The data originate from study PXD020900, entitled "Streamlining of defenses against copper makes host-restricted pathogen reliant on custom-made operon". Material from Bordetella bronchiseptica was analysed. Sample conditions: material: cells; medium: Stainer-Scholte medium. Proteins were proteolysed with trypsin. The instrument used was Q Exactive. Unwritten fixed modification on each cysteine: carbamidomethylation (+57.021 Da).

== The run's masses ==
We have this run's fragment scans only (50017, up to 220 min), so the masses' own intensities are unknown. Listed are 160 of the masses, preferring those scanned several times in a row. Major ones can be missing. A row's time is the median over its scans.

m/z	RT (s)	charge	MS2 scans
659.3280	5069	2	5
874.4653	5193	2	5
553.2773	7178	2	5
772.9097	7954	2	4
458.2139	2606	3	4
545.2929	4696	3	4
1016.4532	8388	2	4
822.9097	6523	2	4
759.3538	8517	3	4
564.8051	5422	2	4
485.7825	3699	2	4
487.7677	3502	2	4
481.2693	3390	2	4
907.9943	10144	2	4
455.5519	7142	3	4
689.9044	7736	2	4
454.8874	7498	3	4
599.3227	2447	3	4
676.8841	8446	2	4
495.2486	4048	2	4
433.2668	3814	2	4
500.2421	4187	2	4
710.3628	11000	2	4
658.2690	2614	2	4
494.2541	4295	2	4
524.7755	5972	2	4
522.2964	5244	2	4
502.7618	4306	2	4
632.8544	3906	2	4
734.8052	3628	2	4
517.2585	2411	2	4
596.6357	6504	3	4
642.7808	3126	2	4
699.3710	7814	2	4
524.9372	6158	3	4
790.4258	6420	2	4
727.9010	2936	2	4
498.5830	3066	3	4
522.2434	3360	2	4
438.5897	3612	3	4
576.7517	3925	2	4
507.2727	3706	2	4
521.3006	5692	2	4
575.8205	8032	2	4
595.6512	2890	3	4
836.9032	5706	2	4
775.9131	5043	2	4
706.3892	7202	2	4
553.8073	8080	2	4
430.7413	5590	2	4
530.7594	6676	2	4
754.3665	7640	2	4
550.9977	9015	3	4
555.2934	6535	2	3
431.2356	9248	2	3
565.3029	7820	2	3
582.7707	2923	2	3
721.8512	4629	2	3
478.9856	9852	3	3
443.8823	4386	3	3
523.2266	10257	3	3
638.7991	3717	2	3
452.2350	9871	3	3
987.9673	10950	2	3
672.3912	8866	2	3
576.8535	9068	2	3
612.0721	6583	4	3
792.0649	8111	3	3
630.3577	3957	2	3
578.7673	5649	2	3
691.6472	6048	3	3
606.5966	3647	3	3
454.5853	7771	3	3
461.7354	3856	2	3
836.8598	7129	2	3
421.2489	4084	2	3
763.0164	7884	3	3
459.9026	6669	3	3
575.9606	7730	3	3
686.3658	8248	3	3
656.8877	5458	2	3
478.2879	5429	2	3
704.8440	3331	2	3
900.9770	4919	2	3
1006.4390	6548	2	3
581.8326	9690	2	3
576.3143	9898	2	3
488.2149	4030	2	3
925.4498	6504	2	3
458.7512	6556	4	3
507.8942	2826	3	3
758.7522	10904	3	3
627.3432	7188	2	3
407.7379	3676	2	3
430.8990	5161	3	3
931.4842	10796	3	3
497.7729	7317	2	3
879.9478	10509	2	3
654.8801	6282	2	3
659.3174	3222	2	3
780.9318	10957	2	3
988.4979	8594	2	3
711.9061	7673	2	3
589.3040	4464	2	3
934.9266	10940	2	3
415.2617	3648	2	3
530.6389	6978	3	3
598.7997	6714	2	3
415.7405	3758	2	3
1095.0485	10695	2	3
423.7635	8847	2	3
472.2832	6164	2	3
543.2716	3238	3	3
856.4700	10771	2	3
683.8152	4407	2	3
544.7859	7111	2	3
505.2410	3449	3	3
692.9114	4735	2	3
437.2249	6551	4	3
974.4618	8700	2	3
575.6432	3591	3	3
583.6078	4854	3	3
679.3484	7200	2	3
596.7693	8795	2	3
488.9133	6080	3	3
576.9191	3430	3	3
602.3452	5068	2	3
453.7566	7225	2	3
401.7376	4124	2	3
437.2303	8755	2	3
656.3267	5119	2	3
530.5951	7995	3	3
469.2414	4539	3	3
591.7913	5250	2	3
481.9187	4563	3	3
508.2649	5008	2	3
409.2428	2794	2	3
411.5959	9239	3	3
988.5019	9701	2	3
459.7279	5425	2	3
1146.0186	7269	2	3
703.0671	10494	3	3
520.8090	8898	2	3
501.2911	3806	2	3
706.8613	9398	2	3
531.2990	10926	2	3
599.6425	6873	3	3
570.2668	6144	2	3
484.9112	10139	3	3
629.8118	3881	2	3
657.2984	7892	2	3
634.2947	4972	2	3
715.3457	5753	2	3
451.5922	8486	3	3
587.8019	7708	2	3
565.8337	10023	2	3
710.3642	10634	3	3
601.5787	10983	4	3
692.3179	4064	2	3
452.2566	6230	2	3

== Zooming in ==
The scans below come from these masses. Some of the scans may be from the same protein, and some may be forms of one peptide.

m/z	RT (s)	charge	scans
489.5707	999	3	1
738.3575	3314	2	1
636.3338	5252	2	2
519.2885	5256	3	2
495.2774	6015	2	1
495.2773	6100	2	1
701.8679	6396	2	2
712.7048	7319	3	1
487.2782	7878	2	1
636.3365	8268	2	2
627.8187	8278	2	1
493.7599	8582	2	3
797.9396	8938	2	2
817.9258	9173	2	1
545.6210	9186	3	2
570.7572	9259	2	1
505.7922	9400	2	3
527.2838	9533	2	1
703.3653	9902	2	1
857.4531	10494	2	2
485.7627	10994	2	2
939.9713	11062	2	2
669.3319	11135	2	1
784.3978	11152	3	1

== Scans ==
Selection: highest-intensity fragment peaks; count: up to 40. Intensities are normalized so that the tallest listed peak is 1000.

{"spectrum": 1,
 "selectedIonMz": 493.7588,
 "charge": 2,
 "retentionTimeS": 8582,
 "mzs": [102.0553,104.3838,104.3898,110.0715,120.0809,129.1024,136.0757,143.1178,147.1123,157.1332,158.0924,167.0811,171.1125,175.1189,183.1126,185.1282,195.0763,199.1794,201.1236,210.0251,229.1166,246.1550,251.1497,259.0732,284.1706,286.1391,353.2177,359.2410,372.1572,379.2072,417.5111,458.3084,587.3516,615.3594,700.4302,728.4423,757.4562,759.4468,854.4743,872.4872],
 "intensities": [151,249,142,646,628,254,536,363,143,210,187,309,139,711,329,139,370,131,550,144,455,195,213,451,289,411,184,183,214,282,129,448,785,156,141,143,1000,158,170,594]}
Possible peptides:
1. (-17.03)-QM(+15.99)LALFHK - high
From: Glycosyl hydrolase (BB4172, A0A0H3LWI1)
Peak annotations: 110.0715 immonium H, 120.0809 immonium F, 259.0732 b2, 195.0763 b2-CH4SO, 284.1706 y2, 129.1024 y1-H2O, 372.1572 b3, 615.3594 y5, 147.1123 y1, 728.4423 y6

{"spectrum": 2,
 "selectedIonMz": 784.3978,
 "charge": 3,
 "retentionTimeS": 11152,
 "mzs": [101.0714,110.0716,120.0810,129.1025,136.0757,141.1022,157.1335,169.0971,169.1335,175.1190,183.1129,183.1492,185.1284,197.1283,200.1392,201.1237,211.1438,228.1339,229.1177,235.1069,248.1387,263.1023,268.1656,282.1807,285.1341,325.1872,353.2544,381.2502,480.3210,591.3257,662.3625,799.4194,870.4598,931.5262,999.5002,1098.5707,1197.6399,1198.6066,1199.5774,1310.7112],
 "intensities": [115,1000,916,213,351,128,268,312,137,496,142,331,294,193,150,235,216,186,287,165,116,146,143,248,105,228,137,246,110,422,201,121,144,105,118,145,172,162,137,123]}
Possible peptides:
1. IDFDAGDGLHLVVEAHAPGVYR - high
From: Glycosyl hydrolase (BB4172, A0A0H3LWI1)
Peak annotations: 110.0716 immonium H, 120.0810 immonium F, 175.1190 y1, 591.3257 y5, 136.0757 immonium Y, 169.0971 AP internal, 229.1177 b2, 201.1237 a2, 325.1872 APGV internal, 662.3625 y6, 1197.6399 y11, 235.1069 DF-CO internal, 263.1023 DF internal, 1098.5707 y10, 870.4598 y8, 141.1022 AP-CO internal, 1310.7112 y12, 799.4194 y7, 999.5002 y9

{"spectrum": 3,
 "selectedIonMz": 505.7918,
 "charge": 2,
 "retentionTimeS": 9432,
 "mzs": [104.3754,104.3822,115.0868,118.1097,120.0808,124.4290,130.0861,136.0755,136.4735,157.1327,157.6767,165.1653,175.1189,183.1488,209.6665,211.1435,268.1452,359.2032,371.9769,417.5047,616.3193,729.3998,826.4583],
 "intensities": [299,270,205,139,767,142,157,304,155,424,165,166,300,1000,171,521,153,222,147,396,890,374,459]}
Possible peptides:
1. ALPLAWSPR - very high
From: Glycosyl hydrolase (BB4172, A0A0H3LWI1)
Peak annotations: 616.3193 y5, 826.4583 y7, 157.1327 a2, 729.3998 y6, 175.1189 y1, 359.2032 y3

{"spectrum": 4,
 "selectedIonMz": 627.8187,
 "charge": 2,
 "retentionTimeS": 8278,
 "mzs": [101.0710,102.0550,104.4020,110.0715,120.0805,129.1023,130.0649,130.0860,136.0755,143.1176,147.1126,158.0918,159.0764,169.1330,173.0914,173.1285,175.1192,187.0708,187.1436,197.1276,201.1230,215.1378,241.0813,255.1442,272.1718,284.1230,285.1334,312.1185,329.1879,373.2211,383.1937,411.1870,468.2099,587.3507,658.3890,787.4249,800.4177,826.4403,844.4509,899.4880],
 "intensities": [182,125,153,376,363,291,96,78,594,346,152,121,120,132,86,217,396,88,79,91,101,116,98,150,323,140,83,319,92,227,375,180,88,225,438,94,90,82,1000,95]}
Possible peptides:
1. (-17.03)-QEAVGEATLTPR - very high
From: Glycosyl hydrolase (BB4172, A0A0H3LWI1)
Peak annotations: 844.4509 y8, 658.3890 y6, 175.1192 y1, 383.1937 a4, 272.1718 y2, 312.1185 b3, 373.2211 y3, 587.3507 y5, 101.0710 immonium Q, 411.1870 b4, 255.1442 y2-NH3, 284.1230 a3, 102.0550 immonium E, 158.0918 y1-NH3, 159.0764 GE-CO internal, 215.1378 TL internal, 241.0813 b2, 787.4249 y7, 197.1276 TL-H2O internal, 187.0708 GE internal, 468.2099 b5, 173.0914 AT internal, 826.4403 y8-H2O, 187.1436 TL-CO internal

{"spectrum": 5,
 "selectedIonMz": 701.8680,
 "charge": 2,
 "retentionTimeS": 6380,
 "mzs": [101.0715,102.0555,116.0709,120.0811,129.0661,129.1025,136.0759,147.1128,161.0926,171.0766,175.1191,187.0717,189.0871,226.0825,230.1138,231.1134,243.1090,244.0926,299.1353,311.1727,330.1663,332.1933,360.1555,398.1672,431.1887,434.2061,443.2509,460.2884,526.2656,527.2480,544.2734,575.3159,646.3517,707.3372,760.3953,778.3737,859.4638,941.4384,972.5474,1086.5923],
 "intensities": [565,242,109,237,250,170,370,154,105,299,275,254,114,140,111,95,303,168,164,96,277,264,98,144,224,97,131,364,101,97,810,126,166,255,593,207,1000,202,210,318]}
Possible peptides:
1. STQNIVNADTLAR - very high
From: 2-oxoglutarate reductase (serA, A0ABR4RI45)
Peak annotations: 859.4638 y8, 544.2734 b5, 760.3953 y7, 101.0715 immonium Q, 460.2884 y4, 1086.5923 y10, 243.1090 QN internal, 171.0766 b2-H2O, 330.1663 DTL internal, 175.1191 y1, 187.0717 AD internal, 431.1887 b4, 972.5474 y9, 646.3517 y6, 299.1353 b3-H2O, 575.3159 y5, 189.0871 b2, 230.1138 TQ internal, 161.0926 a2, 526.2656 b5-H2O, 527.2480 b5-NH3
Probable second peptide in the scan: AGEGFYAYPDGQK [z=2] - 129.0661 b2, 147.1128 y1, 332.1933 y3, 707.3372 y6, 778.3737 y7, 941.4384 y8

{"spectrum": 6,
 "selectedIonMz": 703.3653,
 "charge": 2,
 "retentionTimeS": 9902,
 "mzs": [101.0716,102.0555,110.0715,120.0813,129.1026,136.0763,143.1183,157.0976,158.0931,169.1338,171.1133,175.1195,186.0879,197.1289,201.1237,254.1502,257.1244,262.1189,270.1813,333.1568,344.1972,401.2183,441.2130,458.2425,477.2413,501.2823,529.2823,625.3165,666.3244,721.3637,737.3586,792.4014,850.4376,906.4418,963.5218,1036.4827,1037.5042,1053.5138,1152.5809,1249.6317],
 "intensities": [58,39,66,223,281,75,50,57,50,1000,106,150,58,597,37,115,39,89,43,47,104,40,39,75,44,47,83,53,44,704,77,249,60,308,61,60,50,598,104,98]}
Possible peptides:
1. GVPVFNAPFSNTR - very high
From: 2-oxoglutarate reductase (serA, A0ABR4RI45)
Peak annotations: 169.1338 VP-CO internal, 721.3637 y6, 1053.5138 y9, 197.1289 VP internal, 906.4418 y8, 129.1026 a2, 792.4014 y7, 120.0813 immonium F, 175.1195 y1, 254.1502 b3, 344.1972 PVF internal, 1152.5809 y10, 1249.6317 y11, 262.1189 FN internal, 458.2425 PVFN internal, 1036.4827 y9-NH3, 186.0879 NA internal, 157.0976 b2, 625.3165 y11 2+, 158.0931 y1-NH3, 333.1568 FNA internal, 477.2413 y4

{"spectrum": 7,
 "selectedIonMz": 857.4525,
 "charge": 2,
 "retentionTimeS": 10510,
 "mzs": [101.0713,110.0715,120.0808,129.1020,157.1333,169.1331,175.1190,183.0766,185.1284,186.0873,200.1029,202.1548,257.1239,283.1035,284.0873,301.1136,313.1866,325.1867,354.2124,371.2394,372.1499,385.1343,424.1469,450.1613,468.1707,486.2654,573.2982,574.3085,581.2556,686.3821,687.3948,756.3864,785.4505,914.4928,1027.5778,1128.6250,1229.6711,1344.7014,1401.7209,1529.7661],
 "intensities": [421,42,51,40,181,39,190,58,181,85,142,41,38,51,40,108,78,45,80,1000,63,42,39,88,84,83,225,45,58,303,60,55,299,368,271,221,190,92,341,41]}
Possible peptides:
1. IAQGDTTLEVLSDPVR - very high
From: Glycosyl hydrolase (BB4172, A0A0H3LWI1)
Peak annotations: 371.2394 y3, 101.0713 immonium Q, 914.4928 y8, 1401.7209 y13, 686.3821 y6, 785.4505 y7, 1027.5778 y9, 573.2982 y5, 1128.6250 y10, 175.1190 y1, 1229.6711 y11, 185.1284 b2, 157.1333 a2, 200.1029 AQ internal, 301.1136 QGD internal, 1344.7014 y12, 186.0873 QG internal, 486.2654 y4, 354.2124 y3-NH3, 313.1866 b3, 372.1499 AQGD internal, 756.3864 y14-H2O 2+, 1529.7661 y14, 257.1239 AQG internal

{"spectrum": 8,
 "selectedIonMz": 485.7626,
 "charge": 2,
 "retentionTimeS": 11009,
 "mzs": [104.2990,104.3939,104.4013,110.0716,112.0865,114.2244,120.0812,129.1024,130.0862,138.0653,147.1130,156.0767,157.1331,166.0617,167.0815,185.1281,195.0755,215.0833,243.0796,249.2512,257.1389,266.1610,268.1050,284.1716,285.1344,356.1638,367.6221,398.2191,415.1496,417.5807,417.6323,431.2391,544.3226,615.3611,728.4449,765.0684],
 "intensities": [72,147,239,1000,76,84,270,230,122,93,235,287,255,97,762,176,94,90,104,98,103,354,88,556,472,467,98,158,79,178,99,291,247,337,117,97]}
Relative to scan 1, this peptide measures about 15.99 Da lighter. Shared peaks include scan 1's y1, y2, y5 and y6. Shifted by that mass: that scan's b2 to 243.0796, b3 to 356.1638.
Possible peptides:
1. (-17.03)-QMLALFHK - very high
From: Glycosyl hydrolase (BB4172, A0A0H3LWI1)
Peak annotations: 110.0716 immonium H, 284.1716 y2, 285.1344 FH internal, 356.1638 b3, 266.1610 y2-H2O, 615.3611 y5, 431.2391 y3, 120.0812 immonium F, 157.1331 LA-CO internal, 544.3226 y4, 147.1130 y1, 129.1024 y1-H2O, 185.1281 LA internal, 398.2191 LFH internal, 130.0862 y1-NH3, 728.4449 y6, 243.0796 b2, 257.1389 FH-CO internal, 215.0833 a2

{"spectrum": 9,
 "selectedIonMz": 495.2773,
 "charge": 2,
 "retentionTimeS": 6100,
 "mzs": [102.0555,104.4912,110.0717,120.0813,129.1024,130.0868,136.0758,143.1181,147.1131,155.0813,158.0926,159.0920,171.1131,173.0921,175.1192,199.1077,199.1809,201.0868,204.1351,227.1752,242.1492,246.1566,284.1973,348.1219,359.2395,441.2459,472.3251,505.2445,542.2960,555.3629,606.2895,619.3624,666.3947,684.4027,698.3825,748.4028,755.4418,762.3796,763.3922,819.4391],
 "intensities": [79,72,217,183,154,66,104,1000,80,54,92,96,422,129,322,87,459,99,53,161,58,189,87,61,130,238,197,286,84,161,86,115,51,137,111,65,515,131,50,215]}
Possible peptides:
1. AVAEM(+15.99)LLAR - very high
From: Glycosyl hydrolase (BB4172, A0A0H3LWI1)
Peak annotations: 143.1181 a2, 755.4418 y7-CH4SO, 199.1809 LL-CO internal, 171.1131 b2, 175.1192 y1, 819.4391 y7, 472.3251 y4, 246.1566 y2, 555.3629 y5-CH4SO, 227.1752 LL internal, 684.4027 y6-CH4SO, 359.2395 y3, 173.0921 AE-CO internal, 619.3624 y5, 201.0868 AE internal, 158.0926 y1-NH3, 102.0555 immonium E, 748.4028 y6, 348.1219 AEM(+15.99) internal, 242.1492 b3

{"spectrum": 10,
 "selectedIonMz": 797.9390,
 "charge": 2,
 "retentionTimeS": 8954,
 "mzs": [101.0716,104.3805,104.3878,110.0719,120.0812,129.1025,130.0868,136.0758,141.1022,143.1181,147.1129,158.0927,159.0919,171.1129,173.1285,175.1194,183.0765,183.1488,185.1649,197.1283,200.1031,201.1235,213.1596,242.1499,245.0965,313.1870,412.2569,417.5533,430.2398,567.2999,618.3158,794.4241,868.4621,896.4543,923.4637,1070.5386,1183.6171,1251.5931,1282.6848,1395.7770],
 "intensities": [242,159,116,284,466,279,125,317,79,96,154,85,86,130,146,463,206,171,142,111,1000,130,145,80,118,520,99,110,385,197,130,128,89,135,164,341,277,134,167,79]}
Possible peptides:
1. AQIVLFENIHPSAR - very high
From: 2-oxoglutarate reductase (serA, A0ABR4RI45)
Peak annotations: 200.1031 b2, 313.1870 b3, 120.0812 immonium F, 175.1194 y1, 430.2398 y4, 1070.5386 y9, 110.0719 immonium H, 1183.6171 y10, 101.0716 immonium Q, 183.0765 b2-NH3, 567.2999 y5, 1282.6848 y11, 923.4637 y8, 213.1596 IV internal, 185.1649 IV-CO internal, 794.4241 y7, 412.2569 b4, 158.0927 y1-NH3, 242.1499 QI internal, 1395.7770 y12

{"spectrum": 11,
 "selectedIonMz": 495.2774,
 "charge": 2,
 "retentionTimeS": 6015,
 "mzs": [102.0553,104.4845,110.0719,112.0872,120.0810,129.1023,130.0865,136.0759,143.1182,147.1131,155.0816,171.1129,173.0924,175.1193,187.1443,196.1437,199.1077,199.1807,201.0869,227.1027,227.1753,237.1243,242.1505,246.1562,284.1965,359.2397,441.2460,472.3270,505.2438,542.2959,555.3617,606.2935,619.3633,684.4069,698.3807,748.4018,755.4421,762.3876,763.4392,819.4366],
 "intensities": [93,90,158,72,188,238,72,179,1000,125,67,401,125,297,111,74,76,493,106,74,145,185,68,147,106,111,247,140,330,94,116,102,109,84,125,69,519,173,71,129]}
The same precursor as scan 9. Shared peaks include scan 9's b3, y1, y2, y3, y4, y5, y6 and y7.
Possible peptides:
1. AVAEM(+15.99)LLAR - very high
From: Glycosyl hydrolase (BB4172, A0A0H3LWI1)
Peak annotations: 143.1182 a2, 755.4421 y7-CH4SO, 171.1129 b2, 175.1193 y1, 246.1562 y2, 472.3270 y4, 819.4366 y7, 555.3617 y5-CH4SO, 359.2397 y3, 619.3633 y5, 102.0553 immonium E, 684.4069 y6-CH4SO, 112.0872 immonium R-NH3, 748.4018 y6, 242.1505 b3

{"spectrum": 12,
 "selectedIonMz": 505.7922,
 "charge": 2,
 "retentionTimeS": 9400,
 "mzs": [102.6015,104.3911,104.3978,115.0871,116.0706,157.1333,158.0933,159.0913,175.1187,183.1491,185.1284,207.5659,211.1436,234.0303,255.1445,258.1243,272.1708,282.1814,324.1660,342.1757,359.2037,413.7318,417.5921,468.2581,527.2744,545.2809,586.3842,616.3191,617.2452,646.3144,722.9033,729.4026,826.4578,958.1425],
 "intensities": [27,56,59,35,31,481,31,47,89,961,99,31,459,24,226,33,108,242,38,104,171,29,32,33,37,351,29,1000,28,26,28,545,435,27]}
Same precursor as scan 3. The peaks in common include scan 3's y1, y3, y5, y6 and y7.
Possible peptides:
1. ALPLAWSPR - very high
From: Glycosyl hydrolase (BB4172, A0A0H3LWI1)
Peak annotations: 616.3191 y5, 183.1491 LP-CO internal, 729.4026 y6, 157.1333 a2, 211.1436 LP internal, 826.4578 y7, 545.2809 y4, 282.1814 b3, 255.1445 y2-NH3, 359.2037 y3, 272.1708 y2, 342.1757 y3-NH3, 185.1284 b2, 175.1187 y1, 159.0913 immonium W, 527.2744 y4-H2O, 468.2581 PLAW internal, 258.1243 AW internal, 158.0933 y1-NH3, 413.7318 y7 2+

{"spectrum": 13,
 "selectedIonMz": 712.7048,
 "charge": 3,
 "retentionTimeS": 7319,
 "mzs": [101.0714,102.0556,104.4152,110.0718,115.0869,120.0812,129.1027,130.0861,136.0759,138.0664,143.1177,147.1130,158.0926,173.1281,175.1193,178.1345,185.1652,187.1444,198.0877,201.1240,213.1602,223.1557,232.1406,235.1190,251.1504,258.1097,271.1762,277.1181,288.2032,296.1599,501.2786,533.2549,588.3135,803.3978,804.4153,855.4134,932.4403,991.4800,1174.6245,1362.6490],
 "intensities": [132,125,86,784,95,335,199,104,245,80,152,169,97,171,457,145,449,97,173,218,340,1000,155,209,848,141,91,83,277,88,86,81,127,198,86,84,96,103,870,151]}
Possible peptides:
1. VLLTPHIGGSTQESQENIGR - high
From: 2-oxoglutarate reductase (serA, A0ABR4RI45)
Peak annotations: 110.0718 immonium H, 175.1193 y1, 185.1652 a2, 213.1602 b2, 803.3978 y7, 232.1406 y2, 1362.6490 y13, 101.0714 immonium Q, 588.3135 y5, 102.0556 immonium E, 158.0926 y1-NH3, 932.4403 y8, 855.4134 y16 2+

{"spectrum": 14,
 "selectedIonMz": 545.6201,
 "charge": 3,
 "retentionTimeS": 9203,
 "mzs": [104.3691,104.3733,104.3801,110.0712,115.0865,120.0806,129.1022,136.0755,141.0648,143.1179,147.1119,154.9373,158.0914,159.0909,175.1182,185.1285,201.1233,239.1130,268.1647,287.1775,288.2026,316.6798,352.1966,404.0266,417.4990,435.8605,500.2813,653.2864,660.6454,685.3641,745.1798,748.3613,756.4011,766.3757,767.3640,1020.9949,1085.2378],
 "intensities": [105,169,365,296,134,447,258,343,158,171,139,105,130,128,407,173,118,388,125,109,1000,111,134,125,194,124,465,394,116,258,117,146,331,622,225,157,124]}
Possible peptides:
1. THLDADLLAANPDLR - very high
From: 2-oxoglutarate reductase (serA, A0ABR4RI45)
Peak annotations: 288.2026 y2, 766.3757 b7, 500.2813 y4, 175.1182 y1, 653.2864 b6, 239.1130 b2, 756.4011 y7, 110.0712 immonium H, 685.3641 y6, 185.1285 LA internal, 748.3613 b7-H2O, 352.1966 b3, 158.0914 y1-NH3

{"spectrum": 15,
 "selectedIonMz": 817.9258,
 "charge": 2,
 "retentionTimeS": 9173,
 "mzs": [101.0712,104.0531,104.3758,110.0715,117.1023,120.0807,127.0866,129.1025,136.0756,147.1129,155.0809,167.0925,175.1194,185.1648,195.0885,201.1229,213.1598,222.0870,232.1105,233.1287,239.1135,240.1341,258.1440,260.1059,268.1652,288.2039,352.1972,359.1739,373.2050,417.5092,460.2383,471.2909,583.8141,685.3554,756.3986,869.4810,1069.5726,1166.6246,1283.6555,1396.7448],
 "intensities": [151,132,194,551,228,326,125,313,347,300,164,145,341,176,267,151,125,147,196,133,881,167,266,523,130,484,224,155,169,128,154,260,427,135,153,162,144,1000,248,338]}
Same neutral mass as scan 14, at another charge. Recurring here: scan 14's b2, b3, y1, y2, y6 and y7.
Possible peptides:
1. THLDADLLAANPDLR - very high
From: 2-oxoglutarate reductase (serA, A0ABR4RI45)
Peak annotations: 239.1135 b2, 110.0715 immonium H, 288.2039 y2, 175.1194 y1, 1396.7448 y13, 1283.6555 y12, 352.1972 b3, 869.4810 y8, 756.3986 y7, 685.3554 y6

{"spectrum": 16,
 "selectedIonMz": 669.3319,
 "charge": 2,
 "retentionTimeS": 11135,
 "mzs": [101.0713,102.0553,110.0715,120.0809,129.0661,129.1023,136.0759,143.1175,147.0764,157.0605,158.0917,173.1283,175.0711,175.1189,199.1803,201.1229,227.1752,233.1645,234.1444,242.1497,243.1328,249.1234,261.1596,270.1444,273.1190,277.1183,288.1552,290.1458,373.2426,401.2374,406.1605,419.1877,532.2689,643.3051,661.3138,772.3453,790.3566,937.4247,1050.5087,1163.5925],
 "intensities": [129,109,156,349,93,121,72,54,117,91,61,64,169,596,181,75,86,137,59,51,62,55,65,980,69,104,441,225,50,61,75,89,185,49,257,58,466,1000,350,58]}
Possible peptides:
1. SSLLFEELEDR - very high
From: Glycosyl hydrolase (BB4172, A0A0H3LWI1)
Peak annotations: 937.4247 y7, 270.1444 b3-H2O, 175.1189 y1, 790.3566 y6, 288.1552 b3, 1050.5087 y8, 120.0809 immonium F, 661.3138 y5, 290.1458 y2, 532.2689 y4, 199.1803 LL-CO internal, 175.0711 b2, 233.1645 LF-CO internal, 147.0764 a2, 102.0553 immonium E, 277.1183 FE internal, 157.0605 b2-H2O, 419.1877 y3, 227.1752 LL internal, 406.1605 FEE internal, 201.1229 SL internal, 273.1190 y2-NH3, 261.1596 LF internal, 173.1283 SL-CO internal, 243.1328 EL internal, 158.0917 y1-NH3, 401.2374 b4, 772.3453 y6-H2O, 1163.5925 y9, 249.1234 FE-CO internal, 373.2426 a4, 643.3051 y5-H2O

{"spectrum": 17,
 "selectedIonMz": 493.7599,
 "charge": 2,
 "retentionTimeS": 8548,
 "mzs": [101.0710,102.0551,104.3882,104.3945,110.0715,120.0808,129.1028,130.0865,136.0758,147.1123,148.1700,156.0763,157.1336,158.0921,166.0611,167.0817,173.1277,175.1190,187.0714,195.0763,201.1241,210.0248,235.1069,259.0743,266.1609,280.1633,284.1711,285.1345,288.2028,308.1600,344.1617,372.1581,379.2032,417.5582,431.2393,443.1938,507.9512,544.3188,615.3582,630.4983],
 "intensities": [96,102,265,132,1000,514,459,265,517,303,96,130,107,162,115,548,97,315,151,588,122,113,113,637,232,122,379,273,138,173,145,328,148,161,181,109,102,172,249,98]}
The same precursor as scan 1. Shared peaks include that scan's b2, b3, y1, y2 and y5.
Possible peptides:
1. (-17.03)-QM(+15.99)LALFHK - very high
From: Glycosyl hydrolase (BB4172, A0A0H3LWI1)
Peak annotations: 110.0715 immonium H, 259.0743 b2, 195.0763 b2-CH4SO, 120.0808 immonium F, 129.1028 y1-H2O, 284.1711 y2, 372.1581 b3, 147.1123 y1, 285.1345 FH internal, 130.0865 y1-NH3, 615.3582 y5, 266.1609 y2-H2O, 431.2393 y3, 308.1600 b3-CH4SO, 544.3188 y4, 344.1617 a3, 443.1938 b4, 101.0710 immonium Q

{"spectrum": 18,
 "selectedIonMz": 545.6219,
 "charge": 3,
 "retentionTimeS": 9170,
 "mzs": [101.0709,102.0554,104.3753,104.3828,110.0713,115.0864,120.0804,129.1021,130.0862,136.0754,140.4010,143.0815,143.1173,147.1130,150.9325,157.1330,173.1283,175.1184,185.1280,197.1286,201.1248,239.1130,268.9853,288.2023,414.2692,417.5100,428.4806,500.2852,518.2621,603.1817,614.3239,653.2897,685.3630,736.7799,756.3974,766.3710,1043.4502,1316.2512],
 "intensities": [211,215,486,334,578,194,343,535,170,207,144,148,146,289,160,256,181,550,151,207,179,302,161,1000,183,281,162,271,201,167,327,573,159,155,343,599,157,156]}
Same precursor as scan 14. Recurring here: scan 14's b2, b6, b7, y1, y2, y4, y6 and y7.
Possible peptides:
1. THLDADLLAANPDLR - very high
From: 2-oxoglutarate reductase (serA, A0ABR4RI45)
Peak annotations: 288.2023 y2, 766.3710 b7, 110.0713 immonium H, 653.2897 b6, 175.1184 y1, 756.3974 y7, 614.3239 y5, 239.1130 b2, 500.2852 y4, 157.1330 LA-CO internal, 115.0864 AA-CO internal, 685.3630 y6, 185.1280 LA internal, 143.0815 AA internal

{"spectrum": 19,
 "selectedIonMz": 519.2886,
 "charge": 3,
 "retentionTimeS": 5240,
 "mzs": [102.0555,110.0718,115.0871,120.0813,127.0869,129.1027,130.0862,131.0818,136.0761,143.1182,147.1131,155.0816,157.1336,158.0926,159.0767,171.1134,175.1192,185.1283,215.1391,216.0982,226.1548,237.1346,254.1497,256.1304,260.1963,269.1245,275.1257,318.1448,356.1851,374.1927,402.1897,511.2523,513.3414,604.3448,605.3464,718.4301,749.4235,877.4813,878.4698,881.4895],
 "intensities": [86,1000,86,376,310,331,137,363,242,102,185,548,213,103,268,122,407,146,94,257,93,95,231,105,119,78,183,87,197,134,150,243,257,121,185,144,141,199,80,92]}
Possible peptides:
1. HHVHVAASGFPGVLK - high
From: Glycosyl hydrolase (BB4172, A0A0H3LWI1)
Peak annotations: 110.0718 immonium H, 120.0813 immonium F, 129.1027 y1-H2O, 513.3414 y5, 216.0982 ASG internal, 511.2523 b4, 254.1497 PGV internal, 356.1851 b3-H2O, 147.1131 y1, 275.1257 b2, 130.0862 y1-NH3, 374.1927 b3, 260.1963 y2, 256.1304 b4 2+

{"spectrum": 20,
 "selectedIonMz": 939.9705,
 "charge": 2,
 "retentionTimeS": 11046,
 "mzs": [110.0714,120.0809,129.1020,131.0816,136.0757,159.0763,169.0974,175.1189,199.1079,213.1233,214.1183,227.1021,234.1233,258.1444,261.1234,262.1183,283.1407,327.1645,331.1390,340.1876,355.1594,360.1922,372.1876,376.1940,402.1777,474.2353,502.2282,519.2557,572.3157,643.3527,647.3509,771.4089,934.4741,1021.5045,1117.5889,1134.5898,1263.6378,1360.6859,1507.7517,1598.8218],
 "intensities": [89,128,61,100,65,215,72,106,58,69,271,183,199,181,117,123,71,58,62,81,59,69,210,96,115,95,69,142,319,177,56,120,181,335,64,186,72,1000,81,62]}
Possible peptides:
1. SAVNFPELSYQAPVGGSR - very high
From: 2-oxoglutarate reductase (serA, A0ABR4RI45)
Peak annotations: 1360.6859 y13, 1021.5045 y10, 572.3157 y6, 214.1183 VN internal, 159.0763 b2, 372.1876 b4, 234.1233 NF-CO internal, 1134.5898 y11, 227.1021 PE internal, 934.4741 y9, 258.1444 b3, 643.3527 y7, 519.2557 b5, 120.0809 immonium F, 262.1183 NF internal, 771.4089 y8, 175.1189 y1, 131.0816 a2, 376.1940 y4, 1507.7517 y14, 340.1876 PEL internal, 1263.6378 y12, 169.0974 AP internal, 502.2282 b5-NH3, 136.0757 immonium Y, 355.1594 b4-NH3, 199.1079 PE-CO internal

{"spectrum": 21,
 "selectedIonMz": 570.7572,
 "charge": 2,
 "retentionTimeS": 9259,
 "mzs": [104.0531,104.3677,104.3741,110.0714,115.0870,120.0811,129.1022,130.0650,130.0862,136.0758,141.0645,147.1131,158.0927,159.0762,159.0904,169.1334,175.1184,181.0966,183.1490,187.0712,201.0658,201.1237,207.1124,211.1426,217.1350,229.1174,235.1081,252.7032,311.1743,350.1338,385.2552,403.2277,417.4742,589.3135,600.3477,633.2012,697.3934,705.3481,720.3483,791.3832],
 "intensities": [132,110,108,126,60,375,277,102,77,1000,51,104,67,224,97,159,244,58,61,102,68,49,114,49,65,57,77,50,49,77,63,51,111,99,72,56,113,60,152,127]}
Possible peptides:
1. DAYAMWVER - high
From: Glycosyl hydrolase (BB4172, A0A0H3LWI1)
Peak annotations: 136.0758 immonium Y, 175.1184 y1, 159.0762 a2, 720.3483 y5, 104.0531 immonium M, 791.3832 y6, 207.1124 AY-CO internal, 187.0712 b2, 589.3135 y4, 159.0904 immonium W, 235.1081 AY internal, 350.1338 b3, 158.0927 y1-NH3, 229.1174 VE internal, 403.2277 y3, 201.1237 VE-CO internal

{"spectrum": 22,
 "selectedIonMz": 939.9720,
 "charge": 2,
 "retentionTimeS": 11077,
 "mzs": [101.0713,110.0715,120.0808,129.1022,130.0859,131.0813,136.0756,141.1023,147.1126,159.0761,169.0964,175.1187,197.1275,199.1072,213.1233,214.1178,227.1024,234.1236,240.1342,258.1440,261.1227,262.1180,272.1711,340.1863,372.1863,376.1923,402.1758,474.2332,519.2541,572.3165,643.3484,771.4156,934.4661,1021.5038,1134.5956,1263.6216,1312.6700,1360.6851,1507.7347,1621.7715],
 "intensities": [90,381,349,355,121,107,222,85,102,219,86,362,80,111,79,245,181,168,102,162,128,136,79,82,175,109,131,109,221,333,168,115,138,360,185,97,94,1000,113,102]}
The same precursor as scan 20. Recurring here: that scan's y7, y8, y9, y10, y11, y12, y13 and y14.
Possible peptides:
1. SAVNFPELSYQAPVGGSR - very high
From: 2-oxoglutarate reductase (serA, A0ABR4RI45)
Peak annotations: 1360.6851 y13, 175.1187 y1, 1021.5038 y10, 120.0808 immonium F, 572.3165 y6, 214.1178 VN internal, 136.0756 immonium Y, 519.2541 b5, 159.0761 b2, 1134.5956 y11, 227.1024 PE internal, 372.1863 b4, 234.1236 NF-CO internal, 643.3484 y7, 258.1440 b3, 934.4661 y9, 262.1180 NF internal, 771.4156 y8, 1507.7347 y14, 199.1072 PE-CO internal, 376.1923 y4, 131.0813 a2, 240.1342 b3-H2O, 1621.7715 y15, 1263.6216 y12, 101.0713 immonium Q, 169.0964 AP internal, 141.1023 AP-CO internal, 340.1863 PEL internal, 197.1275 PV internal

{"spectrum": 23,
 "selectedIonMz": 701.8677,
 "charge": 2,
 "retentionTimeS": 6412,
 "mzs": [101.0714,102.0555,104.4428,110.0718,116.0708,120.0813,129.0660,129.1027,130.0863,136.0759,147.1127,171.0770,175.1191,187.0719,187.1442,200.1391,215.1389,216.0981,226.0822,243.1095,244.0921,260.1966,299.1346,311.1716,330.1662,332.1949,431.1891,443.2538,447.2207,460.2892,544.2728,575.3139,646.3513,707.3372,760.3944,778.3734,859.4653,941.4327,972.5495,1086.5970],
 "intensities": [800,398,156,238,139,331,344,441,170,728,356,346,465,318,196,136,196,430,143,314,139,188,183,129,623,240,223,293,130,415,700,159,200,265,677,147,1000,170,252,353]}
The same precursor as scan 5. The peaks in common include that scan's y1, y4, y5, y6, y7, y8, y9 and y10.
Possible peptides:
1. STQNIVNADTLAR - very high
From: 2-oxoglutarate reductase (serA, A0ABR4RI45)
Peak annotations: 859.4653 y8, 101.0714 immonium Q, 544.2728 b5, 760.3944 y7, 330.1662 DTL internal, 175.1191 y1, 460.2892 y4, 1086.5970 y10, 171.0770 b2-H2O, 187.0719 AD internal, 243.1095 QN internal, 972.5495 y9, 431.1891 b4, 646.3513 y6, 215.1389 TL internal, 187.1442 TL-CO internal, 299.1346 b3-H2O, 575.3139 y5

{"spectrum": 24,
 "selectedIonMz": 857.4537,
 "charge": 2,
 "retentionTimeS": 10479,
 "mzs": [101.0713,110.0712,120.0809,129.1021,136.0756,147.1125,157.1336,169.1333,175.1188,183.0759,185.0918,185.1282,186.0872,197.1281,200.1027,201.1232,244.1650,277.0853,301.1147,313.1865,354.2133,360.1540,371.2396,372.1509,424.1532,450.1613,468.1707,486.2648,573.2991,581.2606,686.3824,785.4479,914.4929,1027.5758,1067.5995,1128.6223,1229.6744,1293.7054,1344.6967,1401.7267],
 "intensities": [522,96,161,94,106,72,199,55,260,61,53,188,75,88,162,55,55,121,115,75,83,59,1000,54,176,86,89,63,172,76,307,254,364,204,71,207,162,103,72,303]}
Same precursor as scan 7. Recurring here: that scan's y6, y7, y8, y9, y10, y11, y12 and y13.
Possible peptides:
1. IAQGDTTLEVLSDPVR - very high
From: Glycosyl hydrolase (BB4172, A0A0H3LWI1)
Peak annotations: 371.2396 y3, 101.0713 immonium Q, 914.4929 y8, 686.3824 y6, 1401.7267 y13, 175.1188 y1, 785.4479 y7, 1128.6223 y10, 1027.5758 y9, 157.1336 a2, 185.1282 b2, 573.2991 y5, 200.1027 AQ internal, 1229.6744 y11, 301.1147 QGD internal, 197.1281 PV internal, 354.2133 y3-NH3, 313.1865 b3, 186.0872 QG internal, 1344.6967 y12, 486.2648 y4, 169.1333 PV-CO internal, 201.1232 LS internal, 372.1509 AQGD internal

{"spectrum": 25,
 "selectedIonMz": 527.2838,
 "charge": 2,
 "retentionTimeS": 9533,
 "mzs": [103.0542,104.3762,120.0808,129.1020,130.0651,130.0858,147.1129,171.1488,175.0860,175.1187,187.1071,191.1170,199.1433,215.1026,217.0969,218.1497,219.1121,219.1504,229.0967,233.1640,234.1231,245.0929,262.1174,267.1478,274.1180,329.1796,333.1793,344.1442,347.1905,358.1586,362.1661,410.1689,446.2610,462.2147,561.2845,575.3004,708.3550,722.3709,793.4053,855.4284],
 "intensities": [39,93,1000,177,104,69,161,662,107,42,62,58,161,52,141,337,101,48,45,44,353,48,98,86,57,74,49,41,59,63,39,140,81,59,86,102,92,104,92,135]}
Possible peptides:
1. VVFFDVEAK - very high
From: 2-oxoglutarate reductase (serA, A0ABR4RI45)
Peak annotations: 120.0808 immonium F, 171.1488 a2, 218.1497 y2, 129.1020 y1-H2O, 199.1433 b2, 147.1129 y1, 410.1689 FFD internal, 855.4284 y7, 708.3550 y6, 561.2845 y5, 446.2610 y4, 329.1796 y3-H2O, 130.0858 y1-NH3, 187.1071 DV-CO internal, 347.1905 y3, 215.1026 DV internal, 219.1504 y2 iso1, 344.1442 DVE internal
Probable second peptide in the scan: NFAFLEDAK [z=2] - 262.1174 b2, 333.1793 y3, 575.3004 y5, 722.3709 y6, 793.4053 y7

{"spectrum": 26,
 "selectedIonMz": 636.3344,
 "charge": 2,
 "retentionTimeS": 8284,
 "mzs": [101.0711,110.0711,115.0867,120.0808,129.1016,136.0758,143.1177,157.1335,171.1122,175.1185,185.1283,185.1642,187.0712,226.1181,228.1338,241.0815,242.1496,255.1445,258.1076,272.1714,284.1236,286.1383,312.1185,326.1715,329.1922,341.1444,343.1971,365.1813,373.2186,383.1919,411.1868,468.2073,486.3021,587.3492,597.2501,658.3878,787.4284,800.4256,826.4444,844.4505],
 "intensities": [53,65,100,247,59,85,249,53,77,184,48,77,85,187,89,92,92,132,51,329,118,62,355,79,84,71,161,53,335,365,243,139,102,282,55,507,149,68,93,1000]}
Compared with scan 4, this peptide measures about 17.03 Da heavier. Shared peaks include scan 4's y1, y2, y3, y5, y6, y7 and y8. Moved by the same mass: that scan's b2 to 258.1076.
Possible peptides:
1. QEAVGEATLTPR - very high
From: Glycosyl hydrolase (BB4172, A0A0H3LWI1)
Peak annotations: 844.4505 y8, 658.3878 y6, 312.1185 b3-NH3, 373.2186 y3, 272.1714 y2, 587.3492 y5, 143.1177 AV-CO internal, 411.1868 b4-NH3, 175.1185 y1, 787.4284 y7, 468.2073 b5-NH3, 255.1445 y2-NH3, 486.3021 y4, 826.4444 y8-H2O, 241.0815 b2-NH3, 228.1338 AVG internal, 187.0712 GE internal, 171.1122 AV internal, 286.1383 VGE internal, 597.2501 b6-NH3, 101.0711 a1, 258.1076 b2

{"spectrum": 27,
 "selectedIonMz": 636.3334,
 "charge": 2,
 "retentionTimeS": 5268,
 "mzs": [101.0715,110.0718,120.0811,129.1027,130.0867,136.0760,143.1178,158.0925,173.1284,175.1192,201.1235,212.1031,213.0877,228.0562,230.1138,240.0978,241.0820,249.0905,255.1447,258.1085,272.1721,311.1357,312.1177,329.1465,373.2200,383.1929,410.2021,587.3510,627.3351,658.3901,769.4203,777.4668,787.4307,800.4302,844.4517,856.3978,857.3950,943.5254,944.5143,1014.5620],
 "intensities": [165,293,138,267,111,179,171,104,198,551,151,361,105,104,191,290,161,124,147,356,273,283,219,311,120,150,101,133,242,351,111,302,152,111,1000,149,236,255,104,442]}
The same precursor as scan 26, but 50 min earlier. The peaks in common include that scan's b2, y1, y2, y3, y5, y6, y7 and y8.
Possible peptides:
1. QEAVGEATLTPR - very high
From: Glycosyl hydrolase (BB4172, A0A0H3LWI1)
Peak annotations: 844.4517 y8, 175.1192 y1, 1014.5620 y10, 258.1085 b2, 658.3901 y6, 329.1465 b3, 240.0978 b2-H2O, 311.1357 b3-H2O, 272.1721 y2, 943.5254 y9, 627.3351 parent-H2O 2+, 312.1177 b3-NH3, 230.1138 a2, 101.0715 a1, 241.0820 b2-NH3, 787.4307 y7, 255.1447 y2-NH3, 587.3510 y5, 373.2200 y3, 769.4203 y7-H2O, 158.0925 y1-NH3, 410.2021 b4-H2O

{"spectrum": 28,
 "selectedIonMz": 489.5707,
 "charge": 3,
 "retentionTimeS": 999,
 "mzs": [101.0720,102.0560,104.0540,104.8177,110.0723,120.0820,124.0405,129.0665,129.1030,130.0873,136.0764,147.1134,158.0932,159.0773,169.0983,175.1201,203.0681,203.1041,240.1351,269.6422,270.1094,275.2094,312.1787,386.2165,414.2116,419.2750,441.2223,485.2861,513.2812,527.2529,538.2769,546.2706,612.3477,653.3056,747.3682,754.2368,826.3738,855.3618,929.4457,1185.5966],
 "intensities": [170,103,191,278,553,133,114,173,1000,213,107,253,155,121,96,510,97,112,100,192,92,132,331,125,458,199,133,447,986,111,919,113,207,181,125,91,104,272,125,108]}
Possible peptides:
1. RGEAVVSDDPEHR - very high
From: Glycosyl hydrolase (BB4172, A0A0H3LWI1)
Peak annotations: 513.2812 b5, 538.2769 y4, 110.0723 immonium H, 175.1201 y1, 414.2116 b4, 485.2861 a5, 312.1787 y2, 855.3618 y7, 612.3477 b6, 269.6422 y4 2+, 653.3056 y5, 158.0932 y1-NH3, 441.2223 y3, 929.4457 b9, 386.2165 a4, 527.2529 y9 2+, 102.0560 immonium E, 203.0681 SD internal

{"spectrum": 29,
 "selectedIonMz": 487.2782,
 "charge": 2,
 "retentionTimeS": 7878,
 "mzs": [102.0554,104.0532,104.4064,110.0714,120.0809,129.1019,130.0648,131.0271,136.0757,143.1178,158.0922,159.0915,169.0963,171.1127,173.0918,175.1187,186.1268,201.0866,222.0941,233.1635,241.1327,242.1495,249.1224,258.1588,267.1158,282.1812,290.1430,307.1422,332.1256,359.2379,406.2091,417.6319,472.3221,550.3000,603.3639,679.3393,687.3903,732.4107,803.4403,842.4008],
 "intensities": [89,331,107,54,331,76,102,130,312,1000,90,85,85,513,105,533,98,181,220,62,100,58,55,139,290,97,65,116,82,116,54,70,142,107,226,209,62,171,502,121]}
Relative to scan 9, the neutral mass is about 16.00 Da lighter. Recurring here: scan 9's b2, b3, y1, y3 and y4. Moved by the same mass: that scan's y5 to 603.3639, y6 to 732.4107, y7 to 803.4403.
Possible peptides:
1. AVAEMLLAR - very high
From: Glycosyl hydrolase (BB4172, A0A0H3LWI1)
Peak annotations: 143.1178 a2, 175.1187 y1, 171.1127 b2, 803.4403 y7, 104.0532 immonium M, 603.3639 y5, 201.0866 AE internal, 732.4107 y6, 472.3221 y4, 359.2379 y3, 173.0918 AE-CO internal, 158.0922 y1-NH3, 102.0554 immonium E, 332.1256 AEM internal, 242.1495 b3

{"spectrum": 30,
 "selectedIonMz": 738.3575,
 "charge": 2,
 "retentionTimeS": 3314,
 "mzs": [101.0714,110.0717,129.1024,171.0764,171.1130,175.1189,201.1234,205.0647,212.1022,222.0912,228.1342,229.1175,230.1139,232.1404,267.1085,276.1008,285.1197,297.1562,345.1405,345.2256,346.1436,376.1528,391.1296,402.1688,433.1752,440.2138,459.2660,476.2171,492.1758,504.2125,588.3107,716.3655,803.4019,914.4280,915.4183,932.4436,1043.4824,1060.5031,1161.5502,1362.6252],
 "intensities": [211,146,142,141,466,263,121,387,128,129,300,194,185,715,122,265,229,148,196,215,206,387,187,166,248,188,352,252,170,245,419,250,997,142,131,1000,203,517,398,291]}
Relative to scan 13, this peptide measures about 660.39 Da lighter. Recurring here: scan 13's y1, y2, y5, y7, y8 and y13.
Possible peptides:
1. IGGSTQESQENIGR - very high
From: 2-oxoglutarate reductase (serA, A0ABR4RI45)
Peak annotations: 932.4436 y8, 803.4019 y7, 232.1404 y2, 1060.5031 y9, 171.1130 b2, 588.3107 y5, 1161.5502 y10, 459.2660 y4, 228.1342 b3, 1362.6252 y13, 175.1189 y1, 716.3655 y6, 345.2256 y3, 101.0714 immonium Q, 1043.4824 y9-NH3, 345.1405 QES internal, 230.1139 TQ internal, 297.1562 b4-H2O, 914.4280 y8-H2O, 915.4183 y8-NH3, 212.1022 TQ-H2O internal

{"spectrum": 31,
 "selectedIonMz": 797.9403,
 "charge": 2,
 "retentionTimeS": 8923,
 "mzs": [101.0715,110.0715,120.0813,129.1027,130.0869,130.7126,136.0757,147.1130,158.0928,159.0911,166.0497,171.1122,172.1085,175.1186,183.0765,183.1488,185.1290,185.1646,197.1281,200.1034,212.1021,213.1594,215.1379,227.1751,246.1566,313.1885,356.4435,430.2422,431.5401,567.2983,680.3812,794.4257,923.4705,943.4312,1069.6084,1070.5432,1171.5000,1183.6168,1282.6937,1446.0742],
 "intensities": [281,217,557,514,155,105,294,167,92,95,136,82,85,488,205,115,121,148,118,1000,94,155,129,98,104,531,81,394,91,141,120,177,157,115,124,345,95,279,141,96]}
The same precursor as scan 10. Recurring here: that scan's y1, y4, y5, y7, y8, y9, y10 and y11.
Possible peptides:
1. AQIVLFENIHPSAR - very high
From: 2-oxoglutarate reductase (serA, A0ABR4RI45)
Peak annotations: 200.1034 b2, 120.0813 immonium F, 313.1885 b3, 175.1186 y1, 430.2422 y4, 1070.5432 y9, 101.0715 immonium Q, 1183.6168 y10, 110.0715 immonium H, 183.0765 b2-NH3, 794.4257 y7, 923.4705 y8, 213.1594 IV internal, 185.1646 IV-CO internal, 567.2983 y5, 1282.6937 y11, 680.3812 y6, 246.1566 y2, 158.0928 y1-NH3, 172.1085 a2

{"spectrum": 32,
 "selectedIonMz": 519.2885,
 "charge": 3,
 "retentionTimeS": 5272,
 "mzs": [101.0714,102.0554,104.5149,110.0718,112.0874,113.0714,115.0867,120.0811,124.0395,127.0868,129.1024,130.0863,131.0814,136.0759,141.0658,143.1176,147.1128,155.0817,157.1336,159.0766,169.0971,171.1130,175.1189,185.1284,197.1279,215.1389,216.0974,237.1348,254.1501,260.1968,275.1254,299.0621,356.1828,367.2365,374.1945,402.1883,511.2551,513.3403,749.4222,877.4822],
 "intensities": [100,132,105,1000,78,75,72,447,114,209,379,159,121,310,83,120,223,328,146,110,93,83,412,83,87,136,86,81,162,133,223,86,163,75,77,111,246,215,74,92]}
Same precursor as scan 19. Shared peaks include that scan's b2, b3, b4, y1, y2 and y5.
Possible peptides:
1. HHVHVAASGFPGVLK - high
From: Glycosyl hydrolase (BB4172, A0A0H3LWI1)
Peak annotations: 110.0718 immonium H, 120.0811 immonium F, 129.1024 y1-H2O, 155.0817 PG internal, 511.2551 b4, 147.1128 y1, 275.1254 b2, 513.3403 y5, 127.0868 PG-CO internal, 356.1828 b3-H2O, 254.1501 PGV internal, 130.0863 y1-NH3, 260.1968 y2, 131.0814 AS-CO internal, 143.1176 VA-CO internal, 159.0766 AS internal, 216.0974 ASG internal, 171.1130 VA internal, 141.0658 AS-H2O internal, 237.1348 HV internal, 374.1945 b3, 367.2365 PGVL internal

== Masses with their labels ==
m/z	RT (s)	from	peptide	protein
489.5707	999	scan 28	RGEAVVSDDPEHR	Glycosyl hydrolase (A0A0H3LWI1)
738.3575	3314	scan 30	IGGSTQESQENIGR	serA
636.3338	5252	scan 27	QEAVGEATLTPR	Glycosyl hydrolase (A0A0H3LWI1)
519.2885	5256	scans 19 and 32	HHVHVAASGFPGVLK	Glycosyl hydrolase (A0A0H3LWI1)
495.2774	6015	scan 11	AVAEM(+15.99)LLAR	Glycosyl hydrolase (A0A0H3LWI1)
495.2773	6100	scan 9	AVAEM(+15.99)LLAR	Glycosyl hydrolase (A0A0H3LWI1)
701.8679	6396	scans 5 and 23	STQNIVNADTLAR	serA
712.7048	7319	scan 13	VLLTPHIGGSTQESQENIGR	serA
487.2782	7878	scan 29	AVAEMLLAR	Glycosyl hydrolase (A0A0H3LWI1)
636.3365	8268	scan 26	QEAVGEATLTPR	Glycosyl hydrolase (A0A0H3LWI1)
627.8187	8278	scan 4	(-17.03)-QEAVGEATLTPR	Glycosyl hydrolase (A0A0H3LWI1)
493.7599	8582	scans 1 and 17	(-17.03)-QM(+15.99)LALFHK	Glycosyl hydrolase (A0A0H3LWI1)
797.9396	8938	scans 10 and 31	AQIVLFENIHPSAR	serA
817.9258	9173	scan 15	THLDADLLAANPDLR	serA
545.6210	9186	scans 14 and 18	THLDADLLAANPDLR	serA
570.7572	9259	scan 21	DAYAMWVER	Glycosyl hydrolase (A0A0H3LWI1)
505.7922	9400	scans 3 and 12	ALPLAWSPR	Glycosyl hydrolase (A0A0H3LWI1)
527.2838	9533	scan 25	VVFFDVEAK	serA
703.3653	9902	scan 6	GVPVFNAPFSNTR	serA
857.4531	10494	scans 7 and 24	IAQGDTTLEVLSDPVR	Glycosyl hydrolase (A0A0H3LWI1)
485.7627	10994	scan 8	(-17.03)-QMLALFHK	Glycosyl hydrolase (A0A0H3LWI1)
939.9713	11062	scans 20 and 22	SAVNFPELSYQAPVGGSR	serA
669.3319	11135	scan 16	SSLLFEELEDR	Glycosyl hydrolase (A0A0H3LWI1)
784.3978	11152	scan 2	IDFDAGDGLHLVVEAHAPGVYR	Glycosyl hydrolase (A0A0H3LWI1)

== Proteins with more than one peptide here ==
- Scans 1, 2, 3, 4, 7, 8, 9, 11, 12, 16, 17, 19, 21, 24, 26, 27, 28, 29 and 32: 10 peptides of Glycosyl hydrolase (BB4172, A0A0H3LWI1). These scans cover residues 26-47, 67-87, 95-110, 170-191, 317-350 and 384-392 of its 741 residues.
- Scans 5, 6, 10, 13, 14, 15, 18, 20, 22, 23, 25, 30 and 31: 8 peptides of 2-oxoglutarate reductase (serA, A0ABR4RI45). These scans cover residues 2-15, 54-68, 89-101, 168-176, 207-219, 278-297 and 314-331 of its 399 residues.